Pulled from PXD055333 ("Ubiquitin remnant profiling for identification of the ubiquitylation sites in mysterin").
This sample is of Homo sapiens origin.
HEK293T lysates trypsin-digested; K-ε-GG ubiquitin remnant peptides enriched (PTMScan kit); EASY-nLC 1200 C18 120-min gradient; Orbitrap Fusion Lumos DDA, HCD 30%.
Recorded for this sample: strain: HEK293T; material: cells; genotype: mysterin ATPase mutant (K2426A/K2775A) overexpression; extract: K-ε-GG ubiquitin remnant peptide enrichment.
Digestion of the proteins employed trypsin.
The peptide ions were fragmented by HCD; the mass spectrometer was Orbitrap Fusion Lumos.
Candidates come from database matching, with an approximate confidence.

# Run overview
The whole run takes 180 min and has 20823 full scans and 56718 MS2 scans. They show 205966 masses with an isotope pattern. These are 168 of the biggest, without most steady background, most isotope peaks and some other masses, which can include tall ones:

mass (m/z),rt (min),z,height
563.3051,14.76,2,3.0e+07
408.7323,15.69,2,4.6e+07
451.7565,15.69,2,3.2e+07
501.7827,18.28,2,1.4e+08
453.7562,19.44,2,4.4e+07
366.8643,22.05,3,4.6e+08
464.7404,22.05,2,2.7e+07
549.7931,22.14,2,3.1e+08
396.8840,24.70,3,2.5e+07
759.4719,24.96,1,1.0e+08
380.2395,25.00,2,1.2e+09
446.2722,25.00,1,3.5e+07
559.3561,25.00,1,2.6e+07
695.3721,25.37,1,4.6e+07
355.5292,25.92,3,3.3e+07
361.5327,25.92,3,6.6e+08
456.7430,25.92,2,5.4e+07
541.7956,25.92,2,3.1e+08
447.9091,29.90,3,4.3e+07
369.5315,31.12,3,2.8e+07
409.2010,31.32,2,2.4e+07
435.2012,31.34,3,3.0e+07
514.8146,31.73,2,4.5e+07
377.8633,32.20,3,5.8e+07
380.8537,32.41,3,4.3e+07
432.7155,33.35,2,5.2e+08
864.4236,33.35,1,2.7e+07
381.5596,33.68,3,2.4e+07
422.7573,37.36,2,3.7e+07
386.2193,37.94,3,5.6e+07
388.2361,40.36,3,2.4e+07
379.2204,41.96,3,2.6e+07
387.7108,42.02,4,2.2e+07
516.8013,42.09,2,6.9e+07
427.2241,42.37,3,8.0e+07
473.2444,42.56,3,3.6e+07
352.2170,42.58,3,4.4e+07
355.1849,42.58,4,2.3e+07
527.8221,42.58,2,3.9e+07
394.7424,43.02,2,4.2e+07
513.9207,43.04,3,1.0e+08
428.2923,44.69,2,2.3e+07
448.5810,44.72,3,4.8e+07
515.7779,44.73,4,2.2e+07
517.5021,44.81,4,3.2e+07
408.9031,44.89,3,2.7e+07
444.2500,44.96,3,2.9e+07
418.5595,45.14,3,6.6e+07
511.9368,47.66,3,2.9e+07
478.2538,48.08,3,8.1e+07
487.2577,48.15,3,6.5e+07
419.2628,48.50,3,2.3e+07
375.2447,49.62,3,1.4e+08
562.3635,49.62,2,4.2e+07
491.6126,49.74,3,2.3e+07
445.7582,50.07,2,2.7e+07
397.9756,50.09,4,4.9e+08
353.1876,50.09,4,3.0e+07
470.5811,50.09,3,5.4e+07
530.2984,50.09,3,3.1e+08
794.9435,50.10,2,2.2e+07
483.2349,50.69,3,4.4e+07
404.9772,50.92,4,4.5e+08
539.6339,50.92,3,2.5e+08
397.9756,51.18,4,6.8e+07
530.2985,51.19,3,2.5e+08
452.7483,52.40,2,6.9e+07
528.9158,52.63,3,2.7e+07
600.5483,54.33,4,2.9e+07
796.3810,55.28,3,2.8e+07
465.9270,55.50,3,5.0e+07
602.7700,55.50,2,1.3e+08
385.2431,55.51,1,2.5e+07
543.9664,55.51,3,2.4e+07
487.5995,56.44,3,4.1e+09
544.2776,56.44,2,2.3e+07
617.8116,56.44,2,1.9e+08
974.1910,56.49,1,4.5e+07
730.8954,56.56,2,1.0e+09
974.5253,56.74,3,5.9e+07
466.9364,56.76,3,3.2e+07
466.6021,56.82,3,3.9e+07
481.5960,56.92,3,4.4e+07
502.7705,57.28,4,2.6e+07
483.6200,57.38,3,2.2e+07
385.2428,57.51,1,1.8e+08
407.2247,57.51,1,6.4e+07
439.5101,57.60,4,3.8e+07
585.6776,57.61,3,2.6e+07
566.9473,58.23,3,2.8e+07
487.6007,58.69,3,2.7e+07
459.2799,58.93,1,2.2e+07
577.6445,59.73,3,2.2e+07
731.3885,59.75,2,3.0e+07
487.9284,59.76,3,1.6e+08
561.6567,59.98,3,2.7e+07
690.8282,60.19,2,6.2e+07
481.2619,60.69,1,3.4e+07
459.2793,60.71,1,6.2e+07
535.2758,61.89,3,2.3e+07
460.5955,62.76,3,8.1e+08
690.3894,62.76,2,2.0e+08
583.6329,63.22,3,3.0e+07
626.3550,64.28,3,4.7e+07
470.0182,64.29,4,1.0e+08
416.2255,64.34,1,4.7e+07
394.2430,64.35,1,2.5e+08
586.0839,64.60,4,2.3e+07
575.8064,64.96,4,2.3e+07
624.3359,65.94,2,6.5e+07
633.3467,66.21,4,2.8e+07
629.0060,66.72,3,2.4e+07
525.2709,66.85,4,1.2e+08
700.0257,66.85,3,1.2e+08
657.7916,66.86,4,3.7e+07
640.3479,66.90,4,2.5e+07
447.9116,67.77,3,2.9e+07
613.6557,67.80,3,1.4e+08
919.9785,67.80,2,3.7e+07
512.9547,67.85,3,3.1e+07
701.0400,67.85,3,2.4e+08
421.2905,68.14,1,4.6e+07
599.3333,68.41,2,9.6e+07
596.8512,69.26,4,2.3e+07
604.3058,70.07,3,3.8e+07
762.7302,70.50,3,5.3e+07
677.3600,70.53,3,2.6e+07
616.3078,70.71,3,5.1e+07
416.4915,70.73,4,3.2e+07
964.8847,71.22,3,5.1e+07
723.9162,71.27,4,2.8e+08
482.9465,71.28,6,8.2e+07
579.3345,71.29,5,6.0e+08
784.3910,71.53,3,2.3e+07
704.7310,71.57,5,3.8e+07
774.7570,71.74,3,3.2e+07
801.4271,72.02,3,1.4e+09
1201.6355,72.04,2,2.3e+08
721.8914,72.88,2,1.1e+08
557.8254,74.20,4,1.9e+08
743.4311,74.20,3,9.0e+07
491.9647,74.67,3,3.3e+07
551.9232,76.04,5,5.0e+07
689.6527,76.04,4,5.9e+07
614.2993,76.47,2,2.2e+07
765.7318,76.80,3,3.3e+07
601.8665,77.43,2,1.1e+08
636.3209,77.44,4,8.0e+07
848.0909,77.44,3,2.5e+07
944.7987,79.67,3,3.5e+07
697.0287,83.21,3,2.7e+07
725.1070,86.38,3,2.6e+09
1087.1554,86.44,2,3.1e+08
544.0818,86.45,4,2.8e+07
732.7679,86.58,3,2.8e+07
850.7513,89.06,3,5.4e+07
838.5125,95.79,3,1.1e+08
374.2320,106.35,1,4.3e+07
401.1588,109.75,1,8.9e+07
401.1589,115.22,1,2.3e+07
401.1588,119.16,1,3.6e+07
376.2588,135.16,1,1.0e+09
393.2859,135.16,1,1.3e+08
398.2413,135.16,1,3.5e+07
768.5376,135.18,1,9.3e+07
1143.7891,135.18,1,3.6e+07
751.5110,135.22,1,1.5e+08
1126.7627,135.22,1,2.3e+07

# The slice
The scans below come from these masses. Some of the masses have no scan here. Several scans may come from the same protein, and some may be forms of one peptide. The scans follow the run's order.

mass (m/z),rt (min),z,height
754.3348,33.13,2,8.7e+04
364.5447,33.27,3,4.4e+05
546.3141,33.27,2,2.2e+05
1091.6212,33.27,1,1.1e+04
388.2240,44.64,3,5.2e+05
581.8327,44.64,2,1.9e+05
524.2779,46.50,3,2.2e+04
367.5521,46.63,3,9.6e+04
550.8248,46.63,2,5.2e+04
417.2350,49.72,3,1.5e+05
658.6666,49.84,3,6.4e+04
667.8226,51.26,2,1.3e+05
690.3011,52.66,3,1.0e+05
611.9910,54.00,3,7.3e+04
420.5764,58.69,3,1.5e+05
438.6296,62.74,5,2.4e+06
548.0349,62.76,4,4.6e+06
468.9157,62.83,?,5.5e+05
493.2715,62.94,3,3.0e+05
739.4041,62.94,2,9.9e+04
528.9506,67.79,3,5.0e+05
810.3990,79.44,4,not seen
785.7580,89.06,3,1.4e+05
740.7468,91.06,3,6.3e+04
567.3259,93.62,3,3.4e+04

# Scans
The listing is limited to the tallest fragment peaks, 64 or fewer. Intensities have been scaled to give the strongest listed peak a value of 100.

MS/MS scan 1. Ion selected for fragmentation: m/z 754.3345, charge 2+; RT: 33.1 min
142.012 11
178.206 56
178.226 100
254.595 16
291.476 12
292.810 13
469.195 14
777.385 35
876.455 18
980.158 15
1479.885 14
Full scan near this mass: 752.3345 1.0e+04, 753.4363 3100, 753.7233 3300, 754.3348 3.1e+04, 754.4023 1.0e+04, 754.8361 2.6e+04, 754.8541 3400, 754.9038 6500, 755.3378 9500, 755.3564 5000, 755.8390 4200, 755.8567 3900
First choice: SDADENVSASDK(gg)R
Probability correct: 0.60
Not ruled out: none close
Peak assignments: 777.385 y6, 876.455 y7

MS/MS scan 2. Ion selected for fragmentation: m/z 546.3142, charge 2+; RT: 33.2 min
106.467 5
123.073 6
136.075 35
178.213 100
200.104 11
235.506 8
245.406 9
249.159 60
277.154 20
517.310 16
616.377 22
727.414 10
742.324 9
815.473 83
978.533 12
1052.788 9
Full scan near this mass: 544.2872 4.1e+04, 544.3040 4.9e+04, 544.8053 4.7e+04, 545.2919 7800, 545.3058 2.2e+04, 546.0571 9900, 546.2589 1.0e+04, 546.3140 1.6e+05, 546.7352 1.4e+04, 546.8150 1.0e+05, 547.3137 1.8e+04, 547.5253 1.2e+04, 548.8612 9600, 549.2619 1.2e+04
First choice: LYAQVK(gg)QK
Probability correct: 0.90
Not ruled out: LYAQVKQK(gg) 0.10
Same sequence; the site is what is uncertain.
Peak assignments (top candidate): 136.075 Y immonium, 200.104 AQ internal, 249.159 a2, 277.154 b2, 517.310 y3, 616.377 y4, 727.414 y5-NH3, 815.473 y6, 978.533 y7

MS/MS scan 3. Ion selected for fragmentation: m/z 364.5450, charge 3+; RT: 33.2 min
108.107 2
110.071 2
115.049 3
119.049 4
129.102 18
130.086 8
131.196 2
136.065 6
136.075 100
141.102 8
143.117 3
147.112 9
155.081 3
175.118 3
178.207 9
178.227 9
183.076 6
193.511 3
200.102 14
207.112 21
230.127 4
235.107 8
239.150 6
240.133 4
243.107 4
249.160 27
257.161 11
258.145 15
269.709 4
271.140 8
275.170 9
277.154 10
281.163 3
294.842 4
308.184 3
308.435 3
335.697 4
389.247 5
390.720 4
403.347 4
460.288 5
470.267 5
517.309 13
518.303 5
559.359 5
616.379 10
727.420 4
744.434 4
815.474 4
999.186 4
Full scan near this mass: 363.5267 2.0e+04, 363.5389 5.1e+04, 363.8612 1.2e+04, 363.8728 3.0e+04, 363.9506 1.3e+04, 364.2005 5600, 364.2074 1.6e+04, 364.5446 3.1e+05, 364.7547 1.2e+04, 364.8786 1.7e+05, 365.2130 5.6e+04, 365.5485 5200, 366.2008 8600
The same neutral mass as scan 2, at another charge and at about the same time. Shared peaks include that scan's b2, y3, y4 and y6.
First choice: LYAQVK(gg)QK
Probability correct: 0.99
Not ruled out: none close
Peak assignments: 129.102 y1-H2O, 130.086 y1-NH3, 136.075 Y immonium, 147.112 y1, 200.102 AQ internal, 207.112 YA-CO internal, 235.107 YA internal, 249.160 a2, 257.161 y2-H2O, 258.145 y2-NH3, 275.170 y2, 277.154 b2, 517.309 y3, 616.379 y4, 744.434 y5, 815.474 y6

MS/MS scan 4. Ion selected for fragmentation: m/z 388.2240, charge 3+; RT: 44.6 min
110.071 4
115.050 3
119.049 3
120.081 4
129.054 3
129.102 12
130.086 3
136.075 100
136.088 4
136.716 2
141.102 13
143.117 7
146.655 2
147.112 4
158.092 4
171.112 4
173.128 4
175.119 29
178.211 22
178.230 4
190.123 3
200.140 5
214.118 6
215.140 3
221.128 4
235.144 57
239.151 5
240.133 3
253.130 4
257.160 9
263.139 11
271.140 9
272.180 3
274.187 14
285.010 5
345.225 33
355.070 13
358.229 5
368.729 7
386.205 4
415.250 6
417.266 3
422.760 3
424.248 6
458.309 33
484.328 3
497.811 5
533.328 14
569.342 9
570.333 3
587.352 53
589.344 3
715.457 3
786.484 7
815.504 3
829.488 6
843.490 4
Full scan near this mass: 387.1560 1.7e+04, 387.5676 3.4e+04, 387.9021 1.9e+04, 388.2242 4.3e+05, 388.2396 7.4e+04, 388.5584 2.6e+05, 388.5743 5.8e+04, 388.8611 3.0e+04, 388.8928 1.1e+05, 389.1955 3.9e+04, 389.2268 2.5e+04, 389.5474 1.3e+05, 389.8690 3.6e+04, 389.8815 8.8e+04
First choice: YVAK(gg)ELAVR
Probability correct: 0.99
Not ruled out: none close
Peak assignments: 136.075 Y immonium, 143.117 VA-CO internal, 158.092 y1-NH3, 171.112 VA internal, 175.119 y1, 235.144 a2, 257.160 y2-NH3, 263.139 b2, 274.187 y2, 345.225 y3, 415.250 y6²⁺, 458.309 y4, 569.342 y5-H2O, 587.352 y5, 829.488 y6

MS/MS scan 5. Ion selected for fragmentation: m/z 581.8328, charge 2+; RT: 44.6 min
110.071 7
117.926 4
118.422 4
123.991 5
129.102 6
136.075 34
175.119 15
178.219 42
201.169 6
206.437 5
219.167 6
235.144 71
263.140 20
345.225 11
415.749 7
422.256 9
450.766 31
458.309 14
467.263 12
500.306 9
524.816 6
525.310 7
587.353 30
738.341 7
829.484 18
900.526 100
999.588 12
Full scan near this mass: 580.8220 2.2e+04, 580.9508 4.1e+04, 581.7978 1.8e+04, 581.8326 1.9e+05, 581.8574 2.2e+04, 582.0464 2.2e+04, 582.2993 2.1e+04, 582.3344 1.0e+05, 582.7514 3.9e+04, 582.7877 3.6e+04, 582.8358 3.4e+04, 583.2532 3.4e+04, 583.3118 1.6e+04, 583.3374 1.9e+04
Same neutral mass as scan 4, in a different charge state and at about the same time. The peaks in common include that scan's b2, y1, y3, y4, y5 and y6.
First choice: YVAK(gg)ELAVR
Probability correct: 0.99
Not ruled out: none close
Peak assignments: 136.075 Y immonium, 175.119 y1, 235.144 a2, 263.140 b2, 345.225 y3, 450.766 y7²⁺, 458.309 y4, 500.306 y8²⁺, 587.353 y5, 829.484 y6, 900.526 y7, 999.588 y8

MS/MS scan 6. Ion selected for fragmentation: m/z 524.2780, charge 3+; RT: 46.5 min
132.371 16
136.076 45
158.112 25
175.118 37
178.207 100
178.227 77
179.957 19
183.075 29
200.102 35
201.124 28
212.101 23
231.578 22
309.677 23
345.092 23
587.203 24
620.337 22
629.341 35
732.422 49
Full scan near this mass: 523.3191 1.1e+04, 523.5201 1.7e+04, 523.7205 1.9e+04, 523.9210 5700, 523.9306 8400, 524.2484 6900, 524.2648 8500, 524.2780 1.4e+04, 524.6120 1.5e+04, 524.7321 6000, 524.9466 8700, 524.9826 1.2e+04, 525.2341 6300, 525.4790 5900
First choice: AQNPDAK(gg)TTELIR
Probability correct: 0.90
Not ruled out: none close
Peak assignments: 175.118 y1, 183.075 b2-NH3, 200.102 b2, 620.337 y10-H2O²⁺, 629.341 y10²⁺, 732.422 y6

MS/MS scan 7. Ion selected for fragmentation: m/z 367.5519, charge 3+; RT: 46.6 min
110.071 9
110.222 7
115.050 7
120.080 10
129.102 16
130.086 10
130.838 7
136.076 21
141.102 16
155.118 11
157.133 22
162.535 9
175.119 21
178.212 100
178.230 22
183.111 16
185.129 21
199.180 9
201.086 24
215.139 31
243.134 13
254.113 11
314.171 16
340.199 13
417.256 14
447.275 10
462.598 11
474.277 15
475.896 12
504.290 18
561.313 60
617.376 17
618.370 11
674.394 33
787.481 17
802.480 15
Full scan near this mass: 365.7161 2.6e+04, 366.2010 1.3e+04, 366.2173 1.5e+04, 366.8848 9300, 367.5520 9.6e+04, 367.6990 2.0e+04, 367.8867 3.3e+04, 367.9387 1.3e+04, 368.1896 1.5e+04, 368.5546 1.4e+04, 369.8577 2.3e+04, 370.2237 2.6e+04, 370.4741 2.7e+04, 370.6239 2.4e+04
First choice: LAELLSGK(gg)R
Probability correct: 0.99
Not ruled out: none close
Peak assignments: 157.133 a2, 175.119 y1, 185.129 b2, 314.171 b3, 417.256 y2, 474.277 y3, 561.313 y4, 674.394 y5, 787.481 y6

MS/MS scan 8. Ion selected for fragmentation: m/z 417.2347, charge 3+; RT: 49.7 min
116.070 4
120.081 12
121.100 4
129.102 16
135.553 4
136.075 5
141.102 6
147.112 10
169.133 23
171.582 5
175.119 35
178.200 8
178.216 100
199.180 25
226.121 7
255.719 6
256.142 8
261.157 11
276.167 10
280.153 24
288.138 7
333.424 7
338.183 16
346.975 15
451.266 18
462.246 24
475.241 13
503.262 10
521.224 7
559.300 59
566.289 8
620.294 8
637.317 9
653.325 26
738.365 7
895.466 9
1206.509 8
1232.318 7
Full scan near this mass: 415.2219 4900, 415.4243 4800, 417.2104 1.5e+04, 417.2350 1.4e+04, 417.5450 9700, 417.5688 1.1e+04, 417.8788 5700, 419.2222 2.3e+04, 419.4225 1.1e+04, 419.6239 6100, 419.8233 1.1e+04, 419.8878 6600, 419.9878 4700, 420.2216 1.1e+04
First choice: LLQK(gg)SDLYR
Probability correct: 0.99
Not ruled out: none close
Peak assignments: 136.075 Y immonium, 175.119 y1, 199.180 a2, 338.183 y2, 451.266 y3, 503.262 y7-H2O²⁺, 566.289 y4, 653.325 y5, 895.466 y6

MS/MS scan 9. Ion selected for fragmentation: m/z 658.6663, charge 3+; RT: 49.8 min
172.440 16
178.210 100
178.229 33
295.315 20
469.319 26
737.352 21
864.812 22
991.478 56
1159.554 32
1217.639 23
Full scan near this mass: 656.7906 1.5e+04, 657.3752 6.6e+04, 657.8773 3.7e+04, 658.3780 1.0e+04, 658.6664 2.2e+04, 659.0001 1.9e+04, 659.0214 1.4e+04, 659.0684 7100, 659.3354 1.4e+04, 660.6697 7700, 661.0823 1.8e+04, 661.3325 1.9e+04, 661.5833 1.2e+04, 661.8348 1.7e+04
First choice: LLK(gg)WC(cam)PAPDC(cam)HHVVK
Probability correct: 0.60
Not ruled out: none close
Peak assignments: 469.319 b3, 991.478 y8, 1159.554 y10

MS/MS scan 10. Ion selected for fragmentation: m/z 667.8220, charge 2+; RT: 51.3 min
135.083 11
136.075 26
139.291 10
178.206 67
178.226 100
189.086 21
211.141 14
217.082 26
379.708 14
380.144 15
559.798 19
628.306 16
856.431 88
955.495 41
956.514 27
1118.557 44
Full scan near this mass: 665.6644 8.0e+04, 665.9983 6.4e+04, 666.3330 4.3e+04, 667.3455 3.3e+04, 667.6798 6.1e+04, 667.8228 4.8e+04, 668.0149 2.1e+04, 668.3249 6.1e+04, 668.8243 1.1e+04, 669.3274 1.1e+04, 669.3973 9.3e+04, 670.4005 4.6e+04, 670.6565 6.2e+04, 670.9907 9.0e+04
First choice: SEYVEK(gg)FYR
Probability correct: 0.90
Not ruled out: none close
Peak assignments: 136.075 Y immonium, 189.086 a2, 217.082 b2, 380.144 b3, 856.431 y5, 955.495 y6, 1118.557 y7

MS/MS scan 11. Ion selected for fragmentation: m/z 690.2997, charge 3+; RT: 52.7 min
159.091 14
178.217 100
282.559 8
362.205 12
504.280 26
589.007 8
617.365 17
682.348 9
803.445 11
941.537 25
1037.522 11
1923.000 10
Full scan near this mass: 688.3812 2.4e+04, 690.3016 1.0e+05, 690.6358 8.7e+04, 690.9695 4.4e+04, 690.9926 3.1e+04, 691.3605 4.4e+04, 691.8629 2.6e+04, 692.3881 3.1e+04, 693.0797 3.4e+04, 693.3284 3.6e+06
First choice: K(gg)C(cam)DDDSETSNWIAANTK
Probability correct: 0.90
Not ruled out: none close
Peak assignments: 159.091 W immonium, 362.205 y3, 504.280 y5, 617.365 y6, 803.445 y7

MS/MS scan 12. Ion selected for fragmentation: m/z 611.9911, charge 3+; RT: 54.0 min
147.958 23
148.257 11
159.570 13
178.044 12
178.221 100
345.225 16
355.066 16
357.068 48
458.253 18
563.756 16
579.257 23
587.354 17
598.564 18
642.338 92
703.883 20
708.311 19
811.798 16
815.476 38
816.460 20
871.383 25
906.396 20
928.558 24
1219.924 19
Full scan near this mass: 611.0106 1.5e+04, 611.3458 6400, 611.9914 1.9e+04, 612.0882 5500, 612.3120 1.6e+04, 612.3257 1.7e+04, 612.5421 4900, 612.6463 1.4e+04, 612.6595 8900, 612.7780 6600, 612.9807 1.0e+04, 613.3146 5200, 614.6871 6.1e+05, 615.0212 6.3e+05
First choice: RYDGSQQALDLK(gg)GLR
Probability correct: 0.90
Not ruled out: none close
Peak assignments: 345.225 y3, 579.257 b5, 587.354 y4, 815.476 y6, 906.396 b8, 928.558 y7

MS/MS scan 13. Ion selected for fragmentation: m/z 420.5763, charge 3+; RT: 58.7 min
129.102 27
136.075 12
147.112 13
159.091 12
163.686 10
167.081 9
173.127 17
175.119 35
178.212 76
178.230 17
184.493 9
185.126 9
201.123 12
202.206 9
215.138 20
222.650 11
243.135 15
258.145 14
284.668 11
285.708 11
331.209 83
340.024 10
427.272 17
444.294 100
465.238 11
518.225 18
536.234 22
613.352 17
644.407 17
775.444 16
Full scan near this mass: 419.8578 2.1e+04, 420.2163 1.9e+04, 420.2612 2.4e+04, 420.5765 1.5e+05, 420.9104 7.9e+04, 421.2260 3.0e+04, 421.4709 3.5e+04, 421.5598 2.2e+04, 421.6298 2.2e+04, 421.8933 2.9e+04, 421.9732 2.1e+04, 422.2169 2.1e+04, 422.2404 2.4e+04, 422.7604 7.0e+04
First choice: IEK(gg)MSILGVR
Probability correct: 0.99
Not ruled out: none close
Peak assignments: 173.127 SI-CO internal, 175.119 y1, 201.123 SI internal, 215.138 a2, 222.650 y4²⁺, 243.135 b2, 331.209 y3, 427.272 y4-NH3, 444.294 y4, 644.407 y6, 775.444 y7

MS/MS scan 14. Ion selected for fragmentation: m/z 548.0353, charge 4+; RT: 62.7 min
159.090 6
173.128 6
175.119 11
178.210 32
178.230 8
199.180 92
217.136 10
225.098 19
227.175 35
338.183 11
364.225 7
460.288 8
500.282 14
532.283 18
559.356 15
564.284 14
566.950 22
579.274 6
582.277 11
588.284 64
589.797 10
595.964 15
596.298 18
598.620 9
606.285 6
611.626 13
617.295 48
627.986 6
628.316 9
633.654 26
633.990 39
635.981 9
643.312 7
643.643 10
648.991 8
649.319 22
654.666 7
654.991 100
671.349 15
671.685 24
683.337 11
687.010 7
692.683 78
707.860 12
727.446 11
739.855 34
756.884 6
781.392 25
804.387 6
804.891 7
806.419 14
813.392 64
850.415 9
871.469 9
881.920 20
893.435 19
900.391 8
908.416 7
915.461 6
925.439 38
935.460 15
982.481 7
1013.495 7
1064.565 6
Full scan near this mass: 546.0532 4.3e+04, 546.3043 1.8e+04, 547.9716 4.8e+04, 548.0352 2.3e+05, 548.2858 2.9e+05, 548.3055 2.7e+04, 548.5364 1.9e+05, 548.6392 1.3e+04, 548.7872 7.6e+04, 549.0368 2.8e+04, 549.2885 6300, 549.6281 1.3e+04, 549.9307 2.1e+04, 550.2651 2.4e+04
First choice: ILLSHFNWDKEK(gg)LM(ox)ER
Probability correct: 0.98
Not ruled out: none close
Peak assignments: 159.090 W immonium, 175.119 y1, 199.180 a2, 225.098 SH internal, 227.175 b2, 338.183 LSH internal, 500.282 y4-CH4SO, 532.283 y7²⁺, 564.284 y4, 588.284 y12³⁺, 589.797 y8²⁺, 617.295 y13³⁺, 654.991 y14³⁺, 692.683 y15³⁺, 707.860 y10-CH4SO²⁺, 739.855 y10²⁺, 781.392 y11-CH4SO²⁺, 804.387 y11-H2O²⁺, 804.891 y11-H2O²⁺ isotope, 806.419 y5, 813.392 y11²⁺, 871.469 y6-CH4SO, 881.920 y12²⁺, 893.435 y13-CH4SO²⁺, 925.439 y13²⁺, 935.460 y6

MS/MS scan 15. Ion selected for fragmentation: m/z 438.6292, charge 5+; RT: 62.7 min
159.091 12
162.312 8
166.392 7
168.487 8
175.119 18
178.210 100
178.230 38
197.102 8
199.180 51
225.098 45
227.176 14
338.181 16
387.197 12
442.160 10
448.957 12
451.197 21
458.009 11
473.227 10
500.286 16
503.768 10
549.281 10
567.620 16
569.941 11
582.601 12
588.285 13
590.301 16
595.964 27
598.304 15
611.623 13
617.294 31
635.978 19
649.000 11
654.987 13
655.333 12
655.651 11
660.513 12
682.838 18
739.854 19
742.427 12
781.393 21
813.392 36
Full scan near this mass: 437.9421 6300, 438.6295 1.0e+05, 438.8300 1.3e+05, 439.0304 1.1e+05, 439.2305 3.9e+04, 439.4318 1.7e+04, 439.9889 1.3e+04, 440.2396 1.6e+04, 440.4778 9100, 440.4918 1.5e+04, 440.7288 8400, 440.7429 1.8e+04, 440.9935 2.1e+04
Same neutral mass as scan 14, in a different charge state and at about the same time. Recurring here: scan 14's b2, y1, y10²⁺, y11²⁺, y12³⁺, y13³⁺ and y14³⁺.
First choice: ILLSHFNWDKEK(gg)LM(ox)ER
Probability correct: 0.70
Not ruled out: ILLSHFNWDK(gg)EKLM(ox)ER 0.30
Same sequence; the site is what is uncertain.
Peak assignments (top candidate): 159.091 W immonium, 175.119 y1, 199.180 a2, 227.176 b2, 338.181 LSH internal, 387.197 y3-CH4SO, 451.197 y3, 500.286 y4-CH4SO, 588.285 y12³⁺, 617.294 y13³⁺, 654.987 y14³⁺, 682.838 y9²⁺, 739.854 y10²⁺, 781.393 y11-CH4SO²⁺, 813.392 y11²⁺

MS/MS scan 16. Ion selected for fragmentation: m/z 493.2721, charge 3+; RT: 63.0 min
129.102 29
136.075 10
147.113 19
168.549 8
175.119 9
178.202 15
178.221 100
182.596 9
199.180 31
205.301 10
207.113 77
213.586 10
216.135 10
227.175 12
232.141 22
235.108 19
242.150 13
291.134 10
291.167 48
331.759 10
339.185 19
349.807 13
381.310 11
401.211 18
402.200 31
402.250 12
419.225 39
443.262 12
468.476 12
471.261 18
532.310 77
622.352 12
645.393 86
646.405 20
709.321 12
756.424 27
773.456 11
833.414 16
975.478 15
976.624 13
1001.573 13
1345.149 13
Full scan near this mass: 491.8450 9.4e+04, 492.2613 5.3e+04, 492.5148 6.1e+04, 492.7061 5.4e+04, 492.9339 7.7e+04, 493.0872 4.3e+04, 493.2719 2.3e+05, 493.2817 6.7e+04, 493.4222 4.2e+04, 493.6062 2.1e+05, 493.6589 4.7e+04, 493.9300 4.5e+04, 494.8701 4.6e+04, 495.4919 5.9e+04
First choice: SFK(gg)DLQLLQGSK
Probability correct: 0.99
Not ruled out: none close
Peak assignments: 129.102 y1-H2O, 147.113 y1, 199.180 LL-CO internal, 207.113 a2, 216.135 y2-H2O, 227.175 LL internal, 235.108 b2, 242.150 LQ internal, 291.167 y3, 401.211 y4-H2O, 402.200 y4-NH3, 419.225 y4, 532.310 y5, 622.352 y10²⁺, 645.393 y6, 756.424 y7-NH3, 773.456 y7, 833.414 b6, 1001.573 y9

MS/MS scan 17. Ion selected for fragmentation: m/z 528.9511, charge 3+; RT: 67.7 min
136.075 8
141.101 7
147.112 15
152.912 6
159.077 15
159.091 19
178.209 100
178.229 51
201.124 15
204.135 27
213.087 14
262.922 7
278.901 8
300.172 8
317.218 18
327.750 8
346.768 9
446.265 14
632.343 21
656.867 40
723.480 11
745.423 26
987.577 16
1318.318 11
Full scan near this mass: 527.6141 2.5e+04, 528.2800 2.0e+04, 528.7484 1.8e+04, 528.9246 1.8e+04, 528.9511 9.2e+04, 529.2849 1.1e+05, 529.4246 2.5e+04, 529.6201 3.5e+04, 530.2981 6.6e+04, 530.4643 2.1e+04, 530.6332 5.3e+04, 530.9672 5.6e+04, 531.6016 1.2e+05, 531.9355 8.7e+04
First choice: ASNPDLK(gg)LWEIGK
Probability correct: 0.99
Not ruled out: none close
Peak assignments: 147.112 y1, 159.077 b2, 159.091 W immonium, 204.135 y2, 213.087 PD internal, 300.172 LW internal, 317.218 y3, 446.265 y4, 632.343 y5, 656.867 y10²⁺, 745.423 y6, 987.577 y7

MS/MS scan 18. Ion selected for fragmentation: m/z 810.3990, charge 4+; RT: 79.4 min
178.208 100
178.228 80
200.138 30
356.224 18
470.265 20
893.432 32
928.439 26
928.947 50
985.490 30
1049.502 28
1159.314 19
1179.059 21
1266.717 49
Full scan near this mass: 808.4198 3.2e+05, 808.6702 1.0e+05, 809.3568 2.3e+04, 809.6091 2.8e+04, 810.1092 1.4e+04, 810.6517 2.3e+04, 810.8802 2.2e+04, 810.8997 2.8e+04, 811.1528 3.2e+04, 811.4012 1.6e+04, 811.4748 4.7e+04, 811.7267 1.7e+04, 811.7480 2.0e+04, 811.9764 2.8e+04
First choice: NLLEVSEVEQELAC(cam)QNDHSSALQNIK(gg)R
Probability correct: 0.60
Not ruled out: none close
Peak assignments: 200.138 a2, 470.265 b4, 928.439 y15²⁺, 928.947 y15²⁺ isotope, 1049.502 y17²⁺

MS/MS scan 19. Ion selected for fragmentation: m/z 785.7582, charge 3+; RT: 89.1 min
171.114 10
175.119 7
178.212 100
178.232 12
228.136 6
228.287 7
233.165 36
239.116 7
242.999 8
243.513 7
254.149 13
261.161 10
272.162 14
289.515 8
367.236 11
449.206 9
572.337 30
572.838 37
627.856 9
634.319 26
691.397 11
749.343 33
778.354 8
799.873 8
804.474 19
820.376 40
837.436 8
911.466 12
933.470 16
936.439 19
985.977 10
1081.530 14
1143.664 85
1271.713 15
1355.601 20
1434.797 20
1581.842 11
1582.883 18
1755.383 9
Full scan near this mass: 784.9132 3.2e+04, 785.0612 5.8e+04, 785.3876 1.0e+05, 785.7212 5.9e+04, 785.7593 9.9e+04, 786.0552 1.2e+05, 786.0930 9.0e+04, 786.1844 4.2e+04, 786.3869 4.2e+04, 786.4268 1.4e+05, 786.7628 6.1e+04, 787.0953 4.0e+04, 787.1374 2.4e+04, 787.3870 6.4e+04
First choice: IFSAVQQFYQPK(gg)IQQFLR
Probability correct: 0.90
Not ruled out: none close
Peak assignments: 175.119 y1, 233.165 a2, 261.161 b2, 572.337 y8²⁺, 572.838 y8²⁺ isotope, 627.856 y9-NH3²⁺, 691.397 y5, 804.474 y6, 1143.664 y8, 1271.713 y9, 1434.797 y10, 1581.842 y11

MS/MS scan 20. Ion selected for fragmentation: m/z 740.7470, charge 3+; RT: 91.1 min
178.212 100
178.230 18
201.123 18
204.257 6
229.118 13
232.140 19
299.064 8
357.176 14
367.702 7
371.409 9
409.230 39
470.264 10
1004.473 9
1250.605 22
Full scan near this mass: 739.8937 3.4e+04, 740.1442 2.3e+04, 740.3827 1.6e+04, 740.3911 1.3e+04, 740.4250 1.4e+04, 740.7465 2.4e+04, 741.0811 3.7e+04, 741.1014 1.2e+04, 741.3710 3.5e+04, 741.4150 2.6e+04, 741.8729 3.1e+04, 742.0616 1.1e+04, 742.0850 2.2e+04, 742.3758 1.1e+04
First choice: DLQLLQGSK(gg)FLQNLVPHR
Probability correct: 0.60
Not ruled out: none close
Peak assignments: 201.123 a2, 229.118 b2, 357.176 b3, 409.230 y3, 470.264 b4

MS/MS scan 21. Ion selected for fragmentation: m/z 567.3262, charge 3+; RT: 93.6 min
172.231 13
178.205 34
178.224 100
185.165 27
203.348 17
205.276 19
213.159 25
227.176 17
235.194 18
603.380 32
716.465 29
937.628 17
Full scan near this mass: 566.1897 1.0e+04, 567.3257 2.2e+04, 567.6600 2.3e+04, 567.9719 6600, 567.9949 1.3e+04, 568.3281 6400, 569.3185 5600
First choice: VLEEVDWLITK(gg)LK
Probability correct: 0.85
Not ruled out: VLEEVDWLITKLK(gg) 0.05
Same sequence; the site is what is uncertain.
Peak assignments (top candidate): 185.165 a2, 213.159 b2, 603.380 y4, 716.465 y5

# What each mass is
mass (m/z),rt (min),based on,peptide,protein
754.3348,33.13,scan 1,SDADENVSASDK(gg)R (uncertain),"RAD50, if the peptide is right"
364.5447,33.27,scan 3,LYAQVK(gg)QK,ARIH1
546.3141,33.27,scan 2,LYAQVK(gg)QK (site uncertain),ARIH1
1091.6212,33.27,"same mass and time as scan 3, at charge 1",LYAQVK(gg)QK,ARIH1
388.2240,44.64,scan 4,YVAK(gg)ELAVR,LBR
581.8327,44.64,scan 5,YVAK(gg)ELAVR,LBR
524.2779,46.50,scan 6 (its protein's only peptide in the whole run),AQNPDAK(gg)TTELIR,TFAM (rests on one peptide)
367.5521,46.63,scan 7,LAELLSGK(gg)R,CAPN15
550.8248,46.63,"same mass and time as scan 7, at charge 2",LAELLSGK(gg)R,CAPN15
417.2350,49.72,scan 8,LLQK(gg)SDLYR,TGFBRAP1
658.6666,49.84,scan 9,LLK(gg)WC(cam)PAPDC(cam)HHVVK (uncertain),"ARIH1, if the peptide is right"
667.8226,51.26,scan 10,SEYVEK(gg)FYR,RAD50
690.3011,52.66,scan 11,K(gg)C(cam)DDDSETSNWIAANTK,ARIH1
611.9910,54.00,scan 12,RYDGSQQALDLK(gg)GLR,NXF1
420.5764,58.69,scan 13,IEK(gg)MSILGVR,RAD50
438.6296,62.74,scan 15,ILLSHFNWDKEK(gg)LM(ox)ER (site uncertain),ARIH1
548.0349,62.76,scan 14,ILLSHFNWDKEK(gg)LM(ox)ER,ARIH1
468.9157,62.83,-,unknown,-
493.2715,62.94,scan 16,SFK(gg)DLQLLQGSK,FANCI
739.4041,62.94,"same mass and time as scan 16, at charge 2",SFK(gg)DLQLLQGSK,FANCI
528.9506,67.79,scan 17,ASNPDLK(gg)LWEIGK,SMARCE1
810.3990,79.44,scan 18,NLLEVSEVEQELAC(cam)QNDHSSALQNIK(gg)R (uncertain),"VPS45, if the peptide is right"
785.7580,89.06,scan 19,IFSAVQQFYQPK(gg)IQQFLR,FANCI
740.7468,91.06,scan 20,DLQLLQGSK(gg)FLQNLVPHR (uncertain),"FANCI, if the peptide is right"
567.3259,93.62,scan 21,VLEEVDWLITK(gg)LK (site uncertain),FANCI

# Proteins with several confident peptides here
- Scans 2, 3, 11, 14 and 15: 3 peptides of E3 ubiquitin-protein ligase ARIH1 (ARIH1, Q9Y4X5). These scans cover residues 133-148, 326-342 and 434-441 of its 557 residues. Scan 9 may belong here too.
- Scans 10 and 13: 2 peptides of DNA repair protein RAD50 (RAD50, Q92878). These scans cover residues 4-13 and 1280-1288 of its 1312 residues. Scan 1 may belong here too.
- Scans 16, 19 and 21: 3 peptides of Fanconi anemia group I protein (FANCI, Q9NVI1). These scans cover residues 337-348, 915-932 and 1095-1107 of its 1328 residues. Scan 20 may belong here too.